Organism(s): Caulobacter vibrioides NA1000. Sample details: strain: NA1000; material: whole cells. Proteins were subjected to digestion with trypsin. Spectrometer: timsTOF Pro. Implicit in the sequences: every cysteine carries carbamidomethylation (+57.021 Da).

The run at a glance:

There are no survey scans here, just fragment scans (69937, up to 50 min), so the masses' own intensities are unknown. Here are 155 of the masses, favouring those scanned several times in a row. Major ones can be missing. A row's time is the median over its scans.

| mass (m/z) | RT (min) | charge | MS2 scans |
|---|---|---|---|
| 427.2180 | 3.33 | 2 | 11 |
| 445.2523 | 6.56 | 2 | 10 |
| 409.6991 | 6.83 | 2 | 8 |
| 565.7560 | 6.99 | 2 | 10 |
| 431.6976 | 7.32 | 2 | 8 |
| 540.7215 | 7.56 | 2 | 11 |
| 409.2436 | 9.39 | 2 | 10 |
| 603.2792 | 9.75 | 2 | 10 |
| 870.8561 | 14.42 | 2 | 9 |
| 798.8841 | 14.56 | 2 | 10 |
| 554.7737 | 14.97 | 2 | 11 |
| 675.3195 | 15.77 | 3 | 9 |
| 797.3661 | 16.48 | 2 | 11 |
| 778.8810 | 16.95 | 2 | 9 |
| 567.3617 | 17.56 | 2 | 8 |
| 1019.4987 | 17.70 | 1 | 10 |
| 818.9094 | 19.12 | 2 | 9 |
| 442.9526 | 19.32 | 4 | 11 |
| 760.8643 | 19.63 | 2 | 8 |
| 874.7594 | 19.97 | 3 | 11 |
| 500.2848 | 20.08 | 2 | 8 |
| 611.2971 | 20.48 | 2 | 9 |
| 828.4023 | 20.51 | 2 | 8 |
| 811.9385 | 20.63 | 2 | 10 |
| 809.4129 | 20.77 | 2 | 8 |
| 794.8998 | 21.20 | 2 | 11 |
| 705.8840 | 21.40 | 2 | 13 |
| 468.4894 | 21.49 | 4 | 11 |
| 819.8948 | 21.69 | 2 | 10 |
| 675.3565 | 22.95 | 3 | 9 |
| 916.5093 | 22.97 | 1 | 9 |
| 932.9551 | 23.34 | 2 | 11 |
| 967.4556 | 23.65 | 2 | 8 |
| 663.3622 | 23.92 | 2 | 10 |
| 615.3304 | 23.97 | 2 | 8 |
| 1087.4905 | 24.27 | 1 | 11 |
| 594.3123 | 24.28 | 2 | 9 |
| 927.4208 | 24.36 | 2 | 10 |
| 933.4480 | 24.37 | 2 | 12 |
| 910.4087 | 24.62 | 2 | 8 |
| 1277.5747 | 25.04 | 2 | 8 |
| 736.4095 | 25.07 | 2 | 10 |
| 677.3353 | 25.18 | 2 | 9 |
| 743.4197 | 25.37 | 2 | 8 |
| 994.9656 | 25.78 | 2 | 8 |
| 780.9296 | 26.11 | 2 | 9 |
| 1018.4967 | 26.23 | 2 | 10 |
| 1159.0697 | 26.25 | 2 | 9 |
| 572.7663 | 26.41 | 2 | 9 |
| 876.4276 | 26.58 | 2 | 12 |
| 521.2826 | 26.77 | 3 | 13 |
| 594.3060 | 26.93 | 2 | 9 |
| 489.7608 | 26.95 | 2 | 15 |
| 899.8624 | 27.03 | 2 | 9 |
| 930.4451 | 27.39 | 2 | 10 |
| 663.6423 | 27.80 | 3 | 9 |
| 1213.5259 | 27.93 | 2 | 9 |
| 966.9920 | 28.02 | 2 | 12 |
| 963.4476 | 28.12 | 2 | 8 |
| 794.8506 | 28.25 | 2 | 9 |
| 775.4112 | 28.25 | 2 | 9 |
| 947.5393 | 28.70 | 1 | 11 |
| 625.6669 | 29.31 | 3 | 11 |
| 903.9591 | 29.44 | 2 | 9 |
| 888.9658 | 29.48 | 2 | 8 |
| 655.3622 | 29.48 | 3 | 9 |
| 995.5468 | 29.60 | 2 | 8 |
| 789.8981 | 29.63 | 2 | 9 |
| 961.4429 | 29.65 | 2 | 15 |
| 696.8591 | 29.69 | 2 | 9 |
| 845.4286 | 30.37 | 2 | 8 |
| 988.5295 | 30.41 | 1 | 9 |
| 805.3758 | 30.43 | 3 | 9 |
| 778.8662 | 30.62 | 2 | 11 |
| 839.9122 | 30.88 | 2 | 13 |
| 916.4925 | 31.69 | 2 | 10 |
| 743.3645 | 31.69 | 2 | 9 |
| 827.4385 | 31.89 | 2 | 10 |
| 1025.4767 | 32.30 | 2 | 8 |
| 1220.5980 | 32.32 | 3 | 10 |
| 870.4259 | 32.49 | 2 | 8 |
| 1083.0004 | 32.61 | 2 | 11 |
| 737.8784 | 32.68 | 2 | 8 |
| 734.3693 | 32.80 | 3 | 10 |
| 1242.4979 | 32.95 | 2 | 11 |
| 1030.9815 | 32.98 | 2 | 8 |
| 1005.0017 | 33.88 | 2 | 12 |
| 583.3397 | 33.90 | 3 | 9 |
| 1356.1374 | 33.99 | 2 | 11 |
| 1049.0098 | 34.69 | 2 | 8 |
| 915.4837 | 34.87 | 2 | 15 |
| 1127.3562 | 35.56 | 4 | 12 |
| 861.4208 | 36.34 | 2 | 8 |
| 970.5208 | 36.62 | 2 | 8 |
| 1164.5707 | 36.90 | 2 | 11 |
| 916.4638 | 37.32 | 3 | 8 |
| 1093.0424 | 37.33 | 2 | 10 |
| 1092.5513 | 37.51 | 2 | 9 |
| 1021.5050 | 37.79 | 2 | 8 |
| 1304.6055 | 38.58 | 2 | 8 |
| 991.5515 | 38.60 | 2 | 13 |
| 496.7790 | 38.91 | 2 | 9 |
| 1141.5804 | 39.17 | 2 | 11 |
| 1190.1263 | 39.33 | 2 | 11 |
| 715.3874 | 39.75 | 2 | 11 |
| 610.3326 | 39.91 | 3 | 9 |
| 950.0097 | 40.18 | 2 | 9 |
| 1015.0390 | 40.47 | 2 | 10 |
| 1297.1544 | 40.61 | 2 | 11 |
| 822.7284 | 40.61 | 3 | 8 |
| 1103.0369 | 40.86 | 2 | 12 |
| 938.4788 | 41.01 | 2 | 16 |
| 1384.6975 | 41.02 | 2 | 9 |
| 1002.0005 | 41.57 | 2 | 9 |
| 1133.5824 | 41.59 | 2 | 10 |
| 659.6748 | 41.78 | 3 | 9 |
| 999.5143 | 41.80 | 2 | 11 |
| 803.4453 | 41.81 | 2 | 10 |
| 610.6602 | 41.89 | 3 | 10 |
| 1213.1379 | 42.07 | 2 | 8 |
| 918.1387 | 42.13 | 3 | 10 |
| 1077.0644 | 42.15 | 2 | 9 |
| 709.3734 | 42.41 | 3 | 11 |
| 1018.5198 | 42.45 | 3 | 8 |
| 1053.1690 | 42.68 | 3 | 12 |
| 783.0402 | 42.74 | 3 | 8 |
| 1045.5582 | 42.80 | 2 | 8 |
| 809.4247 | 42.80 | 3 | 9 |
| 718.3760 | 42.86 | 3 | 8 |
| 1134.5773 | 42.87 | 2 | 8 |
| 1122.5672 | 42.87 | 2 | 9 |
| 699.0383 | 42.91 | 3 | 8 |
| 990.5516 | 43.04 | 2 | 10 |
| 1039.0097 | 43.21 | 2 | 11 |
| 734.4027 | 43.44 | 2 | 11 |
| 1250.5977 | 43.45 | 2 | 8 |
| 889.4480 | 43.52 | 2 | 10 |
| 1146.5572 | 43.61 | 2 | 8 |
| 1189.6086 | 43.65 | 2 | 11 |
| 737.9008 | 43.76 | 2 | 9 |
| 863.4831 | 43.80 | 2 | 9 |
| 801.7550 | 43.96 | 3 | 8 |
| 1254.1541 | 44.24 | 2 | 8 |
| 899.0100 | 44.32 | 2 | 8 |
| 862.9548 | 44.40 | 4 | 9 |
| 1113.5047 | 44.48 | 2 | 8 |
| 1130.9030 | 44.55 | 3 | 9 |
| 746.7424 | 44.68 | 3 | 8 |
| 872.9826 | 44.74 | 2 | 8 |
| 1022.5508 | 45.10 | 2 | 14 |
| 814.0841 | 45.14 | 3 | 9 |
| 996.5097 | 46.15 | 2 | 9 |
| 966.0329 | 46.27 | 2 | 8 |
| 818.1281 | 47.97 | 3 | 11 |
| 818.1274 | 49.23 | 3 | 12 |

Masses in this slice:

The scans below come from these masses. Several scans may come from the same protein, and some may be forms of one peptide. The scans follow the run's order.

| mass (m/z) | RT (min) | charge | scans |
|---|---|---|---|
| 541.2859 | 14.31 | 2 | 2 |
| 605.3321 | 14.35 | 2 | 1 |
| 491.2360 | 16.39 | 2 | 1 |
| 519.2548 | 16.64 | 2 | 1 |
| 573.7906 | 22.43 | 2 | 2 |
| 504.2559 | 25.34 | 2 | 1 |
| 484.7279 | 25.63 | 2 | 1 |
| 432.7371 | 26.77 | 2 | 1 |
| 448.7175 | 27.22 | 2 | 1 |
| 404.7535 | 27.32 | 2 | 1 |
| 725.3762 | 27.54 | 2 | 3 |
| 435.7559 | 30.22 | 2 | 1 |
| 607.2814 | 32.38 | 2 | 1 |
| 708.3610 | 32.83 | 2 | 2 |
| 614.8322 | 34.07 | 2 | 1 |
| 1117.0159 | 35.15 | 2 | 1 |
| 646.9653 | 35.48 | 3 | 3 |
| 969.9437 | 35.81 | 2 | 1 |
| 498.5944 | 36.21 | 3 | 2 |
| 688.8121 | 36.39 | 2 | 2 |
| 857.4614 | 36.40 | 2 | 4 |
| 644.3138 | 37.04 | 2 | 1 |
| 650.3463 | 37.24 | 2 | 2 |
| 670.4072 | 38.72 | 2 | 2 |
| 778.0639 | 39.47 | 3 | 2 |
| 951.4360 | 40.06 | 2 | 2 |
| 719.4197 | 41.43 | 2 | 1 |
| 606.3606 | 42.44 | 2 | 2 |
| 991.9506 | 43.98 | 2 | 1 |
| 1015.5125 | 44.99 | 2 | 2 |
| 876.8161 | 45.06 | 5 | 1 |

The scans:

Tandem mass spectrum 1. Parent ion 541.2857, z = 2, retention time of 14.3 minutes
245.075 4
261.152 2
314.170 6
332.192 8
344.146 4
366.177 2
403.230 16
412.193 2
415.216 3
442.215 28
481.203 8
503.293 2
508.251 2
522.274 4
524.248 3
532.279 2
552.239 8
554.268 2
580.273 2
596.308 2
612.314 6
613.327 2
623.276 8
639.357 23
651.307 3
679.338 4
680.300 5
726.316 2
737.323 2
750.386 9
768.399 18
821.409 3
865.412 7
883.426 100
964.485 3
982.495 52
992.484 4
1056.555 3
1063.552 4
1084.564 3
Assignments: 261.152 (y3), 332.192 (y4), 403.230 (y5), 639.357 (y7), 768.399 (y8), 883.426 (y9), 442.215 (y9++), 982.495 (y10), 314.170 (b3), 679.338 (b6), 750.386 (b7), 821.409 (b8), 865.412 (y9-H2O), 964.485 (y10-H2O), 532.279 (p-H2O++), 245.075 (DE internal), 344.146 (VDE internal), 366.177 (EVH internal), 481.203 (DEVH internal)
Sequence: VVDEVHAAGGK
ID confidence: 99%
From: Old yellow enzyme (OYE)-family NADH:flavin oxidoreductase (CCNA_02213, A0A0H3C8H7)
Probable second peptide in the scan: GDRPQGDRPQGDRPQQTVR (4+, m/z 541.53): 503.293 (y4), 554.268 (b5), 726.316 (b7), 1056.555 (y9)

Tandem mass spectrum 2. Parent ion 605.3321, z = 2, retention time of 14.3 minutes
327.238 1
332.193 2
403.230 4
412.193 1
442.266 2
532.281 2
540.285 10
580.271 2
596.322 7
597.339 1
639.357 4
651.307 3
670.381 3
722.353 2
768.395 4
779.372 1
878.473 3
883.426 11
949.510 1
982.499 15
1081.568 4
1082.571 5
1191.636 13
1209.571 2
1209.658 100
Compared with scan 1, this peptide measures about 128.09 Da heavier. The peaks in common include that scan's y4, y5, y7, y8, y9 and y10. Moved by the same mass: that scan's b3 to 442.266 (b4 here), b7 to 878.473 (b8 here), b8 to 949.510 (b9 here).
Assignments: 332.193 (y4), 403.230 (y5), 540.285 (y6), 639.357 (y7), 768.395 (y8), 883.426 (y9), 982.499 (y10), 1081.568 (y11), 327.238 (b3), 442.266 (b4), 670.381 (b6), 878.473 (b8), 949.510 (b9), 532.281 (b11++), 596.322 (p-H2O++), 1209.658 (p), 1082.571 (y11 isotope)
Sequence: KVVDEVHAAGGK
ID confidence: 99%
From: Old yellow enzyme (OYE)-family NADH:flavin oxidoreductase (CCNA_02213, A0A0H3C8H7)

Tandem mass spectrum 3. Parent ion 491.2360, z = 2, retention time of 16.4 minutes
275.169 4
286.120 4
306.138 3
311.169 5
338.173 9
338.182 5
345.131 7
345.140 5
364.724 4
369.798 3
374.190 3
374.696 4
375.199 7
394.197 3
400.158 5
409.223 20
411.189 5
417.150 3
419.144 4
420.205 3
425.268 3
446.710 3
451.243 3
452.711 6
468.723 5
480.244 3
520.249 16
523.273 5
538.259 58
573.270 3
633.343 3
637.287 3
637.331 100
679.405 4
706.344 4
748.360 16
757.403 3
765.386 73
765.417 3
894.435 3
Assignments: 338.182 (y2), 409.223 (y3), 538.259 (y4), 637.331 (y5), 765.386 (y6), 894.435 (y7), 345.140 (b3), 520.249 (y4-H2O), 748.360 (y6-NH3), 374.190 (y6-H2O++)
Sequence: SEQVEAYR
ID confidence: 99%
From: 2-polyprenylphenol 6-hydroxylase accessory protein ubiB (CCNA_03421, A0A0H3CD82)

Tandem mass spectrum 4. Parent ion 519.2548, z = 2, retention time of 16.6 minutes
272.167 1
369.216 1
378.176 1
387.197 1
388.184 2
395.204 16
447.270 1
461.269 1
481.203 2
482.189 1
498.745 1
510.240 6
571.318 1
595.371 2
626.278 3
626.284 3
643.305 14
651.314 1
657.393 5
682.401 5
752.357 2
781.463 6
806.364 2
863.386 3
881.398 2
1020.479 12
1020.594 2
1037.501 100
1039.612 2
Assignments: 395.204 (y3), 752.357 (y6), 881.398 (y7), 643.305 (b5), 806.364 (b6), 863.386 (b7), 378.176 (y3-NH3), 626.278 (b5-NH3), 387.197 (a3), 1037.501 (p)
Sequence: REELDYGR
ID confidence: 99%
From: 2-polyprenylphenol 6-hydroxylase accessory protein ubiB (CCNA_03421, A0A0H3CD82)

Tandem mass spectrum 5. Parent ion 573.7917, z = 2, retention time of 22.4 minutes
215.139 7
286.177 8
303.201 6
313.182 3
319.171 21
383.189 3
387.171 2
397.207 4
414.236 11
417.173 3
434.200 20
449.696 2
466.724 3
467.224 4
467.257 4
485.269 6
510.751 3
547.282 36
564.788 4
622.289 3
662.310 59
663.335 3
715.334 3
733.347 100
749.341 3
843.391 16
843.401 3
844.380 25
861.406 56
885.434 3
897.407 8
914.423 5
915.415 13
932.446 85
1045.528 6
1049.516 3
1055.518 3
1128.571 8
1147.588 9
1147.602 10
Assignments: 319.171 (y3), 434.200 (y4), 547.282 (y5), 662.310 (y6), 733.347 (y7), 861.406 (y8), 932.446 (y9), 466.724 (y9++), 1045.528 (y10), 215.139 (b2), 286.177 (b3), 414.236 (b4), 485.269 (b5), 417.173 (y4-NH3), 715.334 (y7-H2O), 843.391 (y8-H2O), 844.380 (y8-NH3), 914.423 (y9-H2O), 915.415 (y9-NH3), 397.207 (b4-NH3), 467.257 (b5-H2O), 564.788 (p-H2O++)
Sequence: TLAQADLDSGR
ID confidence: 99%
From: LysR-family transcriptional regulator (CCNA_01174, A0A0H3C7A7)

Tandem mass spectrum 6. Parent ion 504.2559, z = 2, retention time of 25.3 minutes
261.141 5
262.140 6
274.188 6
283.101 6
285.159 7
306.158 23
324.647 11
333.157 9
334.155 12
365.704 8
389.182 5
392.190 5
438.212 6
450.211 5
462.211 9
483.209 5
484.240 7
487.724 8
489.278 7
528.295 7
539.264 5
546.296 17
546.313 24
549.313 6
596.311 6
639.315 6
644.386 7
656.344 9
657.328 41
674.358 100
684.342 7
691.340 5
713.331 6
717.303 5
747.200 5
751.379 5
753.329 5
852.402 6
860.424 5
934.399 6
Assignments: 274.188 (y2), 489.278 (y4), 546.296 (y5), 674.358 (y6), 334.155 (b2), 462.211 (b3), 528.295 (y5-H2O), 656.344 (y6-H2O), 657.328 (y6-NH3), 717.303 (b6-NH3), 306.158 (a2)
Sequence: FWQGTNVR
ID confidence: 99%
From: Old yellow enzyme (OYE)-family NADH:flavin oxidoreductase (CCNA_02213, A0A0H3C8H7)

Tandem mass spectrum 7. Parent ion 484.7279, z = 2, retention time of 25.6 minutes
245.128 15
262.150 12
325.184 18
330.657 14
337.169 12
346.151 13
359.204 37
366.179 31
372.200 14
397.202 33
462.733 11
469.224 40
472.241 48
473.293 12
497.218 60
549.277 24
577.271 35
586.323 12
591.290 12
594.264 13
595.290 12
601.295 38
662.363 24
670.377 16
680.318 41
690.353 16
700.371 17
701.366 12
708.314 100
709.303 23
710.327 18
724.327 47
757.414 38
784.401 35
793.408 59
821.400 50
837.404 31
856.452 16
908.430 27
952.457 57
Assignments: 472.241 (y4), 724.327 (y6), 837.404 (y7), 245.128 (b2), 497.218 (b4), 594.264 (b5), 708.314 (b6), 821.400 (b7), 591.290 (y5-H2O), 346.151 (b6-NH3++), 469.224 (a4), 680.318 (a6), 793.408 (a7), 366.179 (LDH internal)
Sequence: MLDHPNIE
ID confidence: 99%
From: UDP-galactopyranose mutase (CCNA_00465, A0A0H3C4Q9)

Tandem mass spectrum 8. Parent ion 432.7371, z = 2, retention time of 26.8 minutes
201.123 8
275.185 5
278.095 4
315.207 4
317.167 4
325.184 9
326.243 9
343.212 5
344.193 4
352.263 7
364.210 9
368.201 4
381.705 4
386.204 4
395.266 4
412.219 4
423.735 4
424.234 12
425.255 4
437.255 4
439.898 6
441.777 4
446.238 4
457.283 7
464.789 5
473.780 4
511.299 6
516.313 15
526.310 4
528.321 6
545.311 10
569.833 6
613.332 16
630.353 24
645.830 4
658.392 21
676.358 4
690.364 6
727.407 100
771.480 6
Assignments: 516.313 (y4), 630.353 (y5), 727.407 (y6), 364.210 (y6++), 690.364 (b6), 386.204 (y3-NH3), 613.332 (y5-NH3), 423.735 (p-H2O++), 325.184 (PNI internal)
Sequence: HPNIEVR
ID confidence: 95%
From: UDP-galactopyranose mutase (CCNA_00465, A0A0H3C4Q9)

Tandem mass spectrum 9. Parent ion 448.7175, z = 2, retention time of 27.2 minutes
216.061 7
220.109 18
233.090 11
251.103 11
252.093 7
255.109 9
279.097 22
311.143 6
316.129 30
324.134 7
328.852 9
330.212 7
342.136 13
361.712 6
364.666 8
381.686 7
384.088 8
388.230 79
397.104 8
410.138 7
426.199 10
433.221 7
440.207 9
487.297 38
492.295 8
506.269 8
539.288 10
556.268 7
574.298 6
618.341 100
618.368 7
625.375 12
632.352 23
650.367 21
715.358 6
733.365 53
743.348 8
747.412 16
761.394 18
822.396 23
Assignments: 388.230 (y4), 487.297 (y5), 618.341 (y6), 733.365 (y7), 279.097 (b2), 410.138 (b3), 715.358 (y7-H2O), 251.103 (a2), 440.207 (p-NH3++)
Sequence: YDMVGVGR
ID confidence: 98%
From: Old yellow enzyme (OYE)-family NADH:flavin oxidoreductase (CCNA_02213, A0A0H3C8H7)

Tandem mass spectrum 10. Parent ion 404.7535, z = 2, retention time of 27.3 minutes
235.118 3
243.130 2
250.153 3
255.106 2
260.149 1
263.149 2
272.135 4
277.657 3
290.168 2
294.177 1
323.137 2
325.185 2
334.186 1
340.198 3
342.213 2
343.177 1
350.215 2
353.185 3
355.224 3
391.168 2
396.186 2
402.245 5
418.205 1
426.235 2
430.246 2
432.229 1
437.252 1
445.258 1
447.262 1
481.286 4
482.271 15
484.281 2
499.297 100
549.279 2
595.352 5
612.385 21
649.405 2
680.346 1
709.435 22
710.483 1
Assignments: 402.245 (y3), 499.297 (y4), 250.153 (y4++), 612.385 (y5), 709.435 (y6), 355.224 (y6++), 272.135 (y2-NH3), 481.286 (y4-H2O), 482.271 (y4-NH3), 595.352 (y5-NH3), 325.185 (PIN internal)
Sequence: VPIPINR
ID confidence: 98%
From: UDP-galactopyranose mutase (CCNA_00465, A0A0H3C4Q9)

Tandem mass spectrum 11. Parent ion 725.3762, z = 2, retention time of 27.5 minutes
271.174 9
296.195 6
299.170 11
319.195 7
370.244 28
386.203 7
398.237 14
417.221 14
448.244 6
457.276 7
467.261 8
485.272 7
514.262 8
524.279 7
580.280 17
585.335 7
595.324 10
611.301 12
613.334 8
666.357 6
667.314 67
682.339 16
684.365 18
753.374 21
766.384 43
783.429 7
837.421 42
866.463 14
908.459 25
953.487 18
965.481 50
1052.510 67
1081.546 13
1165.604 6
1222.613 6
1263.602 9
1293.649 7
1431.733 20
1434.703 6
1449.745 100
Assignments: 417.221 (y4), 580.280 (y5), 667.314 (y6), 766.384 (y7), 837.421 (y8), 908.459 (y9), 965.481 (y10), 1052.510 (y11), 1165.604 (y12), 1222.613 (y13), 1293.649 (y14), 398.237 (b5), 485.272 (b6), 613.334 (b8), 684.365 (b9), 783.429 (b10), 467.261 (b6-H2O), 524.279 (b7-H2O), 595.324 (b8-H2O), 666.357 (b9-H2O), 370.244 (a5), 457.276 (a6), 585.335 (a8), 1449.745 (p), 299.170 (GAGL internal)
Sequence: VGAGLSGAAVSYGANR
ID confidence: 99%
From: 2-polyprenylphenol 6-hydroxylase accessory protein ubiB (CCNA_03421, A0A0H3CD82)

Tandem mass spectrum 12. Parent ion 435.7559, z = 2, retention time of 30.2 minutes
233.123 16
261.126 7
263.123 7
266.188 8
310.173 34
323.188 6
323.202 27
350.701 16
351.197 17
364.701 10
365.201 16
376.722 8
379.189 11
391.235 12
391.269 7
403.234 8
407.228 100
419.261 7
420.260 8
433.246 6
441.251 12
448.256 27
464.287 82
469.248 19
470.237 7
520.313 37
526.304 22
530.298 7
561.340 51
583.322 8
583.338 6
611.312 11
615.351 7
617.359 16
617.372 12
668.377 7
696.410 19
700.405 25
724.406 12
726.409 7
Assignments: 310.173 (y2), 407.228 (y3), 520.313 (y4), 617.372 (y5), 700.405 (y6), 350.701 (y6++), 351.197 (b4), 464.287 (b5), 561.340 (b6), 724.406 (b7), 696.410 (a7), 261.126 (PY internal), 391.235 (T(-h2o)PIP internal)
Sequence: GLT(-h2o)PIPYK
ID confidence: 90%
From: Conserved hypothetical membrane protein (CCNA_02278, A0A0H3CAA0)

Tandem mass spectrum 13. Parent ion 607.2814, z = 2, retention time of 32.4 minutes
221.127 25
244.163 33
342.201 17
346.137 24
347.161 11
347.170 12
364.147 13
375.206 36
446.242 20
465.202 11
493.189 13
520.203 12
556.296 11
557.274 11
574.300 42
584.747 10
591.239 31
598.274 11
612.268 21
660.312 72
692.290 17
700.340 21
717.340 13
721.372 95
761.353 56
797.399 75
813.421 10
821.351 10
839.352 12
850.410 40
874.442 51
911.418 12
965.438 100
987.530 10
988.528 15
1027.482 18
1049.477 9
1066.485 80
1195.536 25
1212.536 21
Assignments: 244.163 (y2), 375.206 (y3), 446.242 (y4), 574.300 (y5), 721.372 (y6), 850.410 (y7), 965.438 (y8), 1066.485 (y9), 364.147 (b3), 493.189 (b4), 839.352 (b7), 557.274 (y5-NH3), 1049.477 (y9-NH3), 346.137 (b3-H2O), 821.351 (b7-H2O), 221.127 (a2), 598.274 (p-H2O++), 347.170 (FQA internal), 520.203 (DEFQ internal)
Sequence: FTDEFQAMPK
ID confidence: 99%
From: UDP-galactopyranose mutase (CCNA_00465, A0A0H3C4Q9)

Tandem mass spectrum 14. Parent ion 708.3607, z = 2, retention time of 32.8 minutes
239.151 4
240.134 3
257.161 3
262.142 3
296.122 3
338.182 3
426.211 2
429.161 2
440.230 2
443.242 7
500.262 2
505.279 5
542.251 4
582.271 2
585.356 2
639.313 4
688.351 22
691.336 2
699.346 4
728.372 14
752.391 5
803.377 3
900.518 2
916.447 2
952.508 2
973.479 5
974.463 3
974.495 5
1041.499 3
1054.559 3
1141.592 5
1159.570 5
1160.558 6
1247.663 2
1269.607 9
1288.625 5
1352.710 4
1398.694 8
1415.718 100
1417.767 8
Assignments: 262.142 (y2), 688.351 (y6), 803.377 (y7), 973.479 (y9), 1159.570 (y10), 257.161 (b2), 443.242 (b3), 500.262 (b4), 728.372 (b6), 1041.499 (b9), 1269.607 (b11), 239.151 (b2-H2O), 240.134 (b2-NH3), 426.211 (b3-NH3), 1415.718 (p), 429.161 (DPSE internal)
Sequence: KQWGLDPSELDK
ID confidence: 99%
From: UDP-galactopyranose mutase (CCNA_00465, A0A0H3C4Q9)

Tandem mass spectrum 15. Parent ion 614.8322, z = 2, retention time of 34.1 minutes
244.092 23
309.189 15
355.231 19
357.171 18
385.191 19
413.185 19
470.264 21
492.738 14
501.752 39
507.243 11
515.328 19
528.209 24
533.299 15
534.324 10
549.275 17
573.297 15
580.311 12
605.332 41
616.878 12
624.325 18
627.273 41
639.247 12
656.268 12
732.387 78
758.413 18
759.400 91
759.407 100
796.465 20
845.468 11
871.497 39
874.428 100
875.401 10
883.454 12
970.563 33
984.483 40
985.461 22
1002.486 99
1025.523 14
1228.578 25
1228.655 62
Assignments: 533.299 (y4), 759.407 (y6), 874.428 (y7), 1002.486 (y8), 501.752 (y8++), 355.231 (b3), 470.264 (b4), 984.483 (y8-H2O), 985.461 (y8-NH3), 492.738 (y8-H2O++), 549.275 (y9-H2O++), 1228.655 (p), 528.209 (DPEW internal)
Sequence: LLQDPEWVTK
ID confidence: 80%
From: Old yellow enzyme (OYE)-family NADH:flavin oxidoreductase (CCNA_02213, A0A0H3C8H7), if the peptide is right

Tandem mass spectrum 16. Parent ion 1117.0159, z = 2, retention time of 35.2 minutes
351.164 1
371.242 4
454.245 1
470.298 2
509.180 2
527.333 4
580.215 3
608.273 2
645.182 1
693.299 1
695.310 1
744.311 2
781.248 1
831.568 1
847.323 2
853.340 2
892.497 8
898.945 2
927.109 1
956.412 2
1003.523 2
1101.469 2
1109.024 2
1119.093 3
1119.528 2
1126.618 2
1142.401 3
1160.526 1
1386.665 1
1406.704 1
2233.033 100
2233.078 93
Assignments: 371.242 (y3), 527.333 (y5), 892.497 (y8), 509.180 (b5), 580.215 (b6), 693.299 (b7), 853.340 (b8), 2233.033 (p)
Sequence: YGCGAALCGACTVHLDGVPVR
ID confidence: 90%
From: Membrane-bound aldehyde dehydrogenase iron-sulfur protein (CCNA_02353, A0A0H3CAF9)

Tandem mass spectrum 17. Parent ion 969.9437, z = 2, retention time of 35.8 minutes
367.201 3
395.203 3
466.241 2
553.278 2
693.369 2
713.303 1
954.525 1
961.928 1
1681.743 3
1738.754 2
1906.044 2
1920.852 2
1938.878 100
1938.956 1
Assignments: 367.201 (y3), 553.278 (y4), 713.303 (y5), 1681.743 (y14), 1738.754 (y15), 395.203 (b4), 466.241 (b5), 693.369 (b8), 1938.878 (p)
Sequence: VTGHAGGLEEFQCWYGK
ID confidence: 90%
From: Conserved hypothetical membrane protein (CCNA_02278, A0A0H3CAA0)

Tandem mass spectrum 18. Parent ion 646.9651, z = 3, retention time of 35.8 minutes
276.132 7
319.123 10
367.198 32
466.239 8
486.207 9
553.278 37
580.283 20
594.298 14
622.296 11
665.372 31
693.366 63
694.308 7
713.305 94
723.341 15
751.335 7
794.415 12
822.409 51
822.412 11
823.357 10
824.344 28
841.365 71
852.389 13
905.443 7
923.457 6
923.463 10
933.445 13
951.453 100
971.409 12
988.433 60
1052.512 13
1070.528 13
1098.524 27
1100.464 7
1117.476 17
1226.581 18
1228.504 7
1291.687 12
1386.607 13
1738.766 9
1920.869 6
Same neutral mass as scan 17, at another charge and at about the same time. Recurring here: scan 17's b5, b8, y3, y4, y5 and y15.
Assignments: 367.198 (y3), 553.278 (y4), 713.305 (y5), 841.365 (y6), 988.433 (y7), 1117.476 (y8), 1738.766 (y15), 466.239 (b5), 580.283 (b7), 693.366 (b8), 822.409 (b9), 951.453 (b10), 1098.524 (b11), 1226.581 (b12), 1386.607 (b13), 824.344 (y6-NH3), 971.409 (y7-NH3), 486.207 (y7-NH3++), 1228.504 (y9-H2O), 933.445 (b10-H2O), 665.372 (a8), 794.415 (a9), 923.457 (a10), 1070.528 (a11), 276.132 (FQ internal)
Sequence: VTGHAGGLEEFQCWYGK
ID confidence: 99%
From: Conserved hypothetical membrane protein (CCNA_02278, A0A0H3CAA0)

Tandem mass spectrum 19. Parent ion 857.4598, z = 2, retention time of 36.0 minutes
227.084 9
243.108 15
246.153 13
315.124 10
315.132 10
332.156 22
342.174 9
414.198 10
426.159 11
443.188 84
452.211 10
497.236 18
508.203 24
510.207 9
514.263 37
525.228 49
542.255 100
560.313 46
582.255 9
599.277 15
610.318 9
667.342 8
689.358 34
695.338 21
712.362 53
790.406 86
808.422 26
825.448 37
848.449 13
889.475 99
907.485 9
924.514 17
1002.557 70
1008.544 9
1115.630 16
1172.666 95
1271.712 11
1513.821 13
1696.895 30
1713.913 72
Assignments: 246.153 (y2), 560.313 (y6), 689.358 (y7), 790.406 (y8), 889.475 (y9), 1002.557 (y10), 1115.630 (y11), 1172.666 (y12), 1271.712 (y13), 1513.821 (y15), 315.132 (b3), 443.188 (b4), 542.255 (b5), 599.277 (b6), 712.362 (b7), 825.448 (b8), 924.514 (b9), 426.159 (b4-NH3), 525.228 (b5-NH3), 582.255 (b6-NH3), 695.338 (b7-NH3), 808.422 (b8-NH3), 907.485 (b9-NH3), 1008.544 (b10-NH3), 514.263 (a5), 848.449 (p-H2O++), 1713.913 (p), 243.108 (NQ internal), 342.174 (NQV internal)
Sequence: AENQVGLIVTEGTGVAR
ID confidence: 99%
From: Old yellow enzyme (OYE)-family NADH:flavin oxidoreductase (CCNA_02213, A0A0H3C8H7)

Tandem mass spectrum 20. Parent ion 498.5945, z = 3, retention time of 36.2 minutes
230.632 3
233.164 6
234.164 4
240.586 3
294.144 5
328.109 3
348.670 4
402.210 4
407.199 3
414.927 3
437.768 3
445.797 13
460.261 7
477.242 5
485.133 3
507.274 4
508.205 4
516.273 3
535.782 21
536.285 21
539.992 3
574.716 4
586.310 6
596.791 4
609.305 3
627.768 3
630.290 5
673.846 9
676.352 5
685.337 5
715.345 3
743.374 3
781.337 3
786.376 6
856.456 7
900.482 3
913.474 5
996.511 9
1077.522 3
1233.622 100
Assignments: 460.261 (y3), 230.632 (y3++), 402.210 (y6++), 507.274 (y8++), 535.782 (y9++), 1233.622 (y10), 673.846 (y11++), 786.376 (y6-NH3), 996.511 (y8-NH3), 233.164 (a2), 536.285 (y9++ isotope)
Sequence: FIYGPLLDDRER
ID confidence: 99%
From: 2-polyprenylphenol 6-hydroxylase accessory protein ubiB (CCNA_03421, A0A0H3CD82)

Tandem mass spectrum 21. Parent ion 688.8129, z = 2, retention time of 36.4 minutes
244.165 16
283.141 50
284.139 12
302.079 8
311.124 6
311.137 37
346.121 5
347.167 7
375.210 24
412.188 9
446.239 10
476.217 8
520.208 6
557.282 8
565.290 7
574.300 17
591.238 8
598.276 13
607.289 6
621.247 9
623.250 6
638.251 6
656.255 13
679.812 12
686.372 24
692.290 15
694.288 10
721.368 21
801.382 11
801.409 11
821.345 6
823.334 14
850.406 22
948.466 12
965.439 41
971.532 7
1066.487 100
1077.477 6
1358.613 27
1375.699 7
Against scan 13, this peptide measures about 163.06 Da heavier. The peaks in common include that scan's y2, y3, y4, y5, y6, y7, y8 and y9. Shifted by that mass: scan 13's b4 to 656.255 (b5 here).
Assignments: 244.165 (y2), 375.210 (y3), 446.239 (y4), 574.300 (y5), 721.368 (y6), 850.406 (y7), 965.439 (y8), 1066.487 (y9), 607.289 (y10++), 311.137 (b2), 412.188 (b3), 656.255 (b5), 557.282 (y5-NH3), 598.276 (y10-H2O++), 638.251 (b5-H2O), 283.141 (a2), 679.812 (p-H2O++), 346.121 (TDE internal)
Sequence: YFTDEFQAMPK
ID confidence: 99%
From: UDP-galactopyranose mutase (CCNA_00465, A0A0H3C4Q9)

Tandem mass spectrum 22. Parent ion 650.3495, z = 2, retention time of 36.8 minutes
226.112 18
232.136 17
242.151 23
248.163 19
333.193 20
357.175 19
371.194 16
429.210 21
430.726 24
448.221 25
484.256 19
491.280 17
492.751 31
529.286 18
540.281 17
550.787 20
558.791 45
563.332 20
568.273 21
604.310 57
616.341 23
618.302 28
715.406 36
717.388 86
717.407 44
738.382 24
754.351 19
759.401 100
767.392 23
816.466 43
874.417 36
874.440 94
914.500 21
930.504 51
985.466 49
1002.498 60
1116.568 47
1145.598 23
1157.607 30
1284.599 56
Assignments: 248.163 (y2), 759.401 (y6), 874.440 (y7), 1002.498 (y8), 767.392 (b7), 429.210 (y7-NH3++), 985.466 (y8-NH3), 492.751 (y8-H2O++)
Sequence: ALLQDPEWVTK
ID confidence: 99%
From: Old yellow enzyme (OYE)-family NADH:flavin oxidoreductase (CCNA_02213, A0A0H3C8H7)

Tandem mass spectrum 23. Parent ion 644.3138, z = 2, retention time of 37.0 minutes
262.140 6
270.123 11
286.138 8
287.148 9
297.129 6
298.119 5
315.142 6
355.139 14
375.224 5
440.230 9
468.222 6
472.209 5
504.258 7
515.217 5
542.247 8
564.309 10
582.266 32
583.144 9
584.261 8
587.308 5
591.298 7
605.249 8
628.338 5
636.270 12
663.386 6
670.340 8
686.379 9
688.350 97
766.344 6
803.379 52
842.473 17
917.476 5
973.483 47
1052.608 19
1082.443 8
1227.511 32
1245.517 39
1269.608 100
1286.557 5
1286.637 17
Compared with scan 14, this peptide measures about 128.09 Da lighter. Shared peaks include that scan's y2, y6, y7 and y9. Moved by the same mass: that scan's b3 to 315.142 (b2 here).
Assignments: 262.140 (y2), 375.224 (y3), 591.298 (y5), 688.350 (y6), 803.379 (y7), 973.483 (y9), 315.142 (b2), 670.340 (y6-H2O), 298.119 (b2-NH3), 355.139 (b3-NH3), 468.222 (b4-NH3), 582.266 (b5-H2O), 766.344 (b7-H2O), 287.148 (a2), 286.138 (GLD internal), 542.247 (PSELD internal)
Sequence: QWGLDPSELDK
ID confidence: 99%
From: UDP-galactopyranose mutase (CCNA_00465, A0A0H3C4Q9)

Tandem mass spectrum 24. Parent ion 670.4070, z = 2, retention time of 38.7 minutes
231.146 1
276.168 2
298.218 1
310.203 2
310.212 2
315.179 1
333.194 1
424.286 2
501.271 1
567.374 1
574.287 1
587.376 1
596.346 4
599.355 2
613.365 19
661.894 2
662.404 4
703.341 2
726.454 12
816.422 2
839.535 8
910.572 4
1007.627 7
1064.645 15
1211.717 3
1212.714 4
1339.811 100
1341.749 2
Assignments: 613.365 (y5), 726.454 (y6), 839.535 (y7), 910.572 (y8), 1007.627 (y9), 1064.645 (y10), 1211.717 (y11), 276.168 (b2), 333.194 (b3), 315.179 (b3-H2O), 661.894 (p-NH3++), 1339.811 (p), 310.212 (LPV internal), 1212.714 (y11 isotope)
Sequence: KFGPALLPVIER
ID confidence: 99%
From: Conserved hypothetical membrane protein (CCNA_02278, A0A0H3CAA0)

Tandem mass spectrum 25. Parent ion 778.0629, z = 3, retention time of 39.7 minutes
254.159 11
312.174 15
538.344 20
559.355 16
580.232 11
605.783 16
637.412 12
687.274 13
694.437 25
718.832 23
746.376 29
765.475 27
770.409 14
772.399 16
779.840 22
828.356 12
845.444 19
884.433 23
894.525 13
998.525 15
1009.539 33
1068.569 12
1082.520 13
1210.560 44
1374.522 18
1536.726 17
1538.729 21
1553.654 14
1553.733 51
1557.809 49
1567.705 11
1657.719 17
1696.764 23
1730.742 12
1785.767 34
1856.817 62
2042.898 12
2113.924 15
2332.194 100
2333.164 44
Assignments: 312.174 (y2), 538.344 (y4), 637.412 (y5), 694.437 (y6), 765.475 (y7), 894.525 (y8), 1009.539 (y9), 254.159 (b2), 1210.560 (b11), 605.783 (b11++), 1567.705 (b14), 772.399 (p-NH3+++)
Sequence: RPHIGGNAYDELDEAGVLLHR
ID confidence: 90%
From: UDP-galactopyranose mutase (CCNA_00465, A0A0H3C4Q9)

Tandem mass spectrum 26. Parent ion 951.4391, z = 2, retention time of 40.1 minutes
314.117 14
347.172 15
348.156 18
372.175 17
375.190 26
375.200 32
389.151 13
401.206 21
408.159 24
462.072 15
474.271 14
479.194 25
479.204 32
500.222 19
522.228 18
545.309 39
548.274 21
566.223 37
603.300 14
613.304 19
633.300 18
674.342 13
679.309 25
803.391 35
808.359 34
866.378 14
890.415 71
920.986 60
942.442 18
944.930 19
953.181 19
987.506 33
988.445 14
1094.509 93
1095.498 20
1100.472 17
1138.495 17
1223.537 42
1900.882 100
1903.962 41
Assignments: 375.200 (y3), 474.271 (y4), 545.309 (y5), 674.342 (y6), 803.391 (y7), 890.415 (y8), 1094.509 (y10), 1223.537 (y11), 408.159 (b3), 479.194 (b4), 566.223 (b5), 679.309 (b6), 808.359 (b7), 942.442 (p-H2O++), 348.156 (FEA internal)
Sequence: MFEASLEGFSEEAVAER
ID confidence: 90%
From: 2-polyprenylphenol 6-hydroxylase accessory protein ubiB (CCNA_03421, A0A0H3CD82)

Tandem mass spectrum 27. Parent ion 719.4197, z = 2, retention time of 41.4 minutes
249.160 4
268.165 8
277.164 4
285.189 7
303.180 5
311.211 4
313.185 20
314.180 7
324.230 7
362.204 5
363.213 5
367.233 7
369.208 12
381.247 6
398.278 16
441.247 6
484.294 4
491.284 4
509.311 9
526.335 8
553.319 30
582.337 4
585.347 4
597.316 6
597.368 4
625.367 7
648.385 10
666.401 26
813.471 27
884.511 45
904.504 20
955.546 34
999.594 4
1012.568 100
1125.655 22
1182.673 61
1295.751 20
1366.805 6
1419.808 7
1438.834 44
Assignments: 303.180 (y3), 553.319 (y5), 666.401 (y6), 813.471 (y7), 884.511 (y8), 955.546 (y9), 1012.568 (y10), 1125.655 (y11), 1182.673 (y12), 1295.751 (y13), 648.385 (y13++), 1366.805 (y14), 313.185 (b4), 625.367 (b8), 597.368 (a8)
Sequence: AAIGLGAAFLHLGAR
ID confidence: 99%
From: 2-polyprenylphenol 6-hydroxylase accessory protein ubiB (CCNA_03421, A0A0H3CD82)

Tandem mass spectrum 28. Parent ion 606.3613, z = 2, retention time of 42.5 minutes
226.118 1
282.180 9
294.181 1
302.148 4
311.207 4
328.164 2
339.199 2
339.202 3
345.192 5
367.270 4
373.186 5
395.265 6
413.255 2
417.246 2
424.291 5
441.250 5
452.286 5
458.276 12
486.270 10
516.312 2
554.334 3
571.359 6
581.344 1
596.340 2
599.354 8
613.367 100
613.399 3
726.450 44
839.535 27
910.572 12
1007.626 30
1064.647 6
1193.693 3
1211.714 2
Against scan 24, the neutral mass is about 128.09 Da lighter. Shared peaks include scan 24's y5, y6, y7, y8, y9 and y10.
Assignments: 417.246 (y3), 516.312 (y4), 613.367 (y5), 726.450 (y6), 839.535 (y7), 910.572 (y8), 1007.626 (y9), 1064.647 (y10), 302.148 (b3), 373.186 (b4), 486.270 (b5), 599.354 (b6), 596.340 (y5-NH3), 581.344 (b6-H2O), 345.192 (a4), 458.276 (a5), 571.359 (a6), 1211.714 (p), 226.118 (GPA internal), 282.180 (PAL internal), 339.202 (GPAL internal), 395.265 (PALL internal)
Sequence: FGPALLPVIER
ID confidence: 99%
From: Conserved hypothetical membrane protein (CCNA_02278, A0A0H3CAA0)

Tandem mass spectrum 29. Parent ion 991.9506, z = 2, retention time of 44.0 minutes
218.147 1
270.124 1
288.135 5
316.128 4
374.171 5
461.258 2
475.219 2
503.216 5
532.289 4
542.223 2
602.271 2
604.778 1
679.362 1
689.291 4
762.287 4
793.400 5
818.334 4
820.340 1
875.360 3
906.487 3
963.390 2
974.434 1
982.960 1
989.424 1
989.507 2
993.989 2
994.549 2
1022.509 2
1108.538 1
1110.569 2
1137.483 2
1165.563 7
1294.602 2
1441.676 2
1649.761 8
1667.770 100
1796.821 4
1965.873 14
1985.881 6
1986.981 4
Assignments: 218.147 (y2), 461.258 (y4), 532.289 (y5), 679.362 (y6), 793.400 (y7), 906.487 (y8), 1108.538 (y10), 1165.563 (y11), 1294.602 (y12), 1441.676 (y13), 1667.770 (y15), 1796.821 (y16), 316.128 (b2), 542.223 (b4), 689.291 (b5), 818.334 (b6), 875.360 (b7), 1649.761 (y15-H2O), 288.135 (a2), 982.960 (p-H2O++), 374.171 (PEF internal), 503.216 (EPEF internal)
Sequence: WEPEFEGSDLNFAGWAK
ID confidence: 99%
From: Old yellow enzyme (OYE)-family NADH:flavin oxidoreductase (CCNA_02213, A0A0H3C8H7)

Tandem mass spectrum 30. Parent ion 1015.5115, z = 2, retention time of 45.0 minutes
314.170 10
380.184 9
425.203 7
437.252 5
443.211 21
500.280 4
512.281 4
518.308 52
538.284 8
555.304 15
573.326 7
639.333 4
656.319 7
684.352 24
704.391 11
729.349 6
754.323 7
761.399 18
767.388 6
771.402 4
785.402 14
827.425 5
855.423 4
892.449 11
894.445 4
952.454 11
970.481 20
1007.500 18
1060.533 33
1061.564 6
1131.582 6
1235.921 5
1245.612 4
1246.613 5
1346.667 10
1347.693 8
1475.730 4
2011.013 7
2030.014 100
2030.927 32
Assignments: 518.308 (y4), 704.391 (y5), 761.399 (y6), 892.449 (y7), 1060.533 (y9), 1131.582 (y10), 1245.612 (y11), 1346.667 (y12), 894.445 (y16++), 314.170 (b3), 443.211 (b4), 684.352 (b6), 785.402 (b7), 970.481 (b9), 729.349 (y13-NH3++), 425.203 (b4-H2O), 538.284 (b5-H2O), 767.388 (b7-H2O), 2030.014 (p), 1246.613 (y11 isotope)
Sequence: ELAELQTNAPAMGWPFVR
ID confidence: 99%
From: 2-polyprenylphenol 6-hydroxylase accessory protein ubiB (CCNA_03421, A0A0H3CD82)

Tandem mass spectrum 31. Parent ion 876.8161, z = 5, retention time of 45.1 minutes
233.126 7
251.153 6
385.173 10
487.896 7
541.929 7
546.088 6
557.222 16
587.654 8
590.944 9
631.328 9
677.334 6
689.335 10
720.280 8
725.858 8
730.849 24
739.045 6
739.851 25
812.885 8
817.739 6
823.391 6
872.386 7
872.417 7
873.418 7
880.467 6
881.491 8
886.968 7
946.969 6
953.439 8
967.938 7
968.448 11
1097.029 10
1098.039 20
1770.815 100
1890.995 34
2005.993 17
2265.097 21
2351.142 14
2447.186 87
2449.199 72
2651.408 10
Assignments: 1890.995 (y15), 2005.993 (y16), 2447.186 (y21), 251.153 (b2), 689.335 (b12++), 739.851 (b13++), 1770.815 (b15), 590.944 (b15+++), 730.849 (b13-H2O++), 812.885 (b14-NH3++), 873.418 (p-NH3^5), 385.173 (PSAE internal), 557.222 (PSAEGD internal)
Sequence: HLTGQDHSWTTITYEYPSAEGDPYYPIPRPENQELFK
ID confidence: 60%
From: UDP-galactopyranose mutase (CCNA_00465, A0A0H3C4Q9), if the peptide is right

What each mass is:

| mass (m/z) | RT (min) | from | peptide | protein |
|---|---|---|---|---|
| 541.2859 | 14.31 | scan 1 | VVDEVHAAGGK | Old yellow enzyme (OYE)-family NADH:flavin oxidoreductase (A0A0H3C8H7) |
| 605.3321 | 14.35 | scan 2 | KVVDEVHAAGGK | Old yellow enzyme (OYE)-family NADH:flavin oxidoreductase (A0A0H3C8H7) |
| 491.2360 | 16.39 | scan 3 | SEQVEAYR | 2-polyprenylphenol 6-hydroxylase accessory protein ubiB (A0A0H3CD82) |
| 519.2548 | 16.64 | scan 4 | REELDYGR | 2-polyprenylphenol 6-hydroxylase accessory protein ubiB (A0A0H3CD82) |
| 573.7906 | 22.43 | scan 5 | TLAQADLDSGR | LysR-family transcriptional regulator (A0A0H3C7A7) |
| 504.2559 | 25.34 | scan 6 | FWQGTNVR | Old yellow enzyme (OYE)-family NADH:flavin oxidoreductase (A0A0H3C8H7) |
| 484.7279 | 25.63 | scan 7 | MLDHPNIE | UDP-galactopyranose mutase (A0A0H3C4Q9) |
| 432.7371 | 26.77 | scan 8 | HPNIEVR | UDP-galactopyranose mutase (A0A0H3C4Q9) |
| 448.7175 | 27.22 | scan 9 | YDMVGVGR | Old yellow enzyme (OYE)-family NADH:flavin oxidoreductase (A0A0H3C8H7) |
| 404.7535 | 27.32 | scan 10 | VPIPINR | UDP-galactopyranose mutase (A0A0H3C4Q9) |
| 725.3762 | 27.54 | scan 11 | VGAGLSGAAVSYGANR | 2-polyprenylphenol 6-hydroxylase accessory protein ubiB (A0A0H3CD82) |
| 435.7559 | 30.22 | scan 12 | GLT(-h2o)PIPYK | Conserved hypothetical membrane protein (A0A0H3CAA0) |
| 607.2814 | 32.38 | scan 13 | FTDEFQAMPK | UDP-galactopyranose mutase (A0A0H3C4Q9) |
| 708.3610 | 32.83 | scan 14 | KQWGLDPSELDK | UDP-galactopyranose mutase (A0A0H3C4Q9) |
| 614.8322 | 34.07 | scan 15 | LLQDPEWVTK (uncertain) | Old yellow enzyme (OYE)-family NADH:flavin oxidoreductase (A0A0H3C8H7), if the peptide is right |
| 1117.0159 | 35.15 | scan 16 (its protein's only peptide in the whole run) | YGCGAALCGACTVHLDGVPVR | Membrane-bound aldehyde dehydrogenase iron-sulfur protein (A0A0H3CAF9) (rests on one peptide) |
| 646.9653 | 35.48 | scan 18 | VTGHAGGLEEFQCWYGK | Conserved hypothetical membrane protein (A0A0H3CAA0) |
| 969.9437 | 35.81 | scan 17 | VTGHAGGLEEFQCWYGK | Conserved hypothetical membrane protein (A0A0H3CAA0) |
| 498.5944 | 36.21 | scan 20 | FIYGPLLDDRER | 2-polyprenylphenol 6-hydroxylase accessory protein ubiB (A0A0H3CD82) |
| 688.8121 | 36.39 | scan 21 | YFTDEFQAMPK | UDP-galactopyranose mutase (A0A0H3C4Q9) |
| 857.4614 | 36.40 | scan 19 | AENQVGLIVTEGTGVAR | Old yellow enzyme (OYE)-family NADH:flavin oxidoreductase (A0A0H3C8H7) |
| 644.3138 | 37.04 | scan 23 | QWGLDPSELDK | UDP-galactopyranose mutase (A0A0H3C4Q9) |
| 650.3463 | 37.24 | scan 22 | ALLQDPEWVTK | Old yellow enzyme (OYE)-family NADH:flavin oxidoreductase (A0A0H3C8H7) |
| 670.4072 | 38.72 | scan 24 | KFGPALLPVIER | Conserved hypothetical membrane protein (A0A0H3CAA0) |
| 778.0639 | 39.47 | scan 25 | RPHIGGNAYDELDEAGVLLHR | UDP-galactopyranose mutase (A0A0H3C4Q9) |
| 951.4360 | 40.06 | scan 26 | MFEASLEGFSEEAVAER | 2-polyprenylphenol 6-hydroxylase accessory protein ubiB (A0A0H3CD82) |
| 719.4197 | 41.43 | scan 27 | AAIGLGAAFLHLGAR | 2-polyprenylphenol 6-hydroxylase accessory protein ubiB (A0A0H3CD82) |
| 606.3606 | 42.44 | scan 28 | FGPALLPVIER | Conserved hypothetical membrane protein (A0A0H3CAA0) |
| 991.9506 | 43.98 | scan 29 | WEPEFEGSDLNFAGWAK | Old yellow enzyme (OYE)-family NADH:flavin oxidoreductase (A0A0H3C8H7) |
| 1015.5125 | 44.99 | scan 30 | ELAELQTNAPAMGWPFVR | 2-polyprenylphenol 6-hydroxylase accessory protein ubiB (A0A0H3CD82) |
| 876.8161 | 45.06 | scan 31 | HLTGQDHSWTTITYEYPSAEGDPYYPIPRPENQELFK (uncertain) | UDP-galactopyranose mutase (A0A0H3C4Q9), if the peptide is right |

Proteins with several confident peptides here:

- Scans 1, 2, 6, 9, 19, 22 and 29: 7 peptides of Old yellow enzyme (OYE)-family NADH:flavin oxidoreductase (CCNA_02213, A0A0H3C8H7). These scans cover residues 48-64, 87-98, 177-184, 263-279 and 324-342 of its 363 residues. Scan 15 may belong here too.
- Scans 3, 4, 11, 20, 26, 27 and 30: 7 peptides of 2-polyprenylphenol 6-hydroxylase accessory protein ubiB (CCNA_03421, A0A0H3CD82). These scans cover residues 23-38, 85-102, 192-199, 325-332, 353-364, 405-419 and 425-441 of its 451 residues.
- Scans 7, 8, 10, 13, 14, 21, 23 and 25: 8 peptides of UDP-galactopyranose mutase (CCNA_00465, A0A0H3C4Q9). These scans cover residues 39-59, 98-104, 161-172, 188-198 and 208-217 of its 370 residues. Scan 31 may belong here too.
- Scans 12, 17, 18, 24 and 28: 4 peptides of Conserved hypothetical membrane protein (CCNA_02278, A0A0H3CAA0). These scans cover residues 87-103, 113-120 and 157-168 of its 202 residues.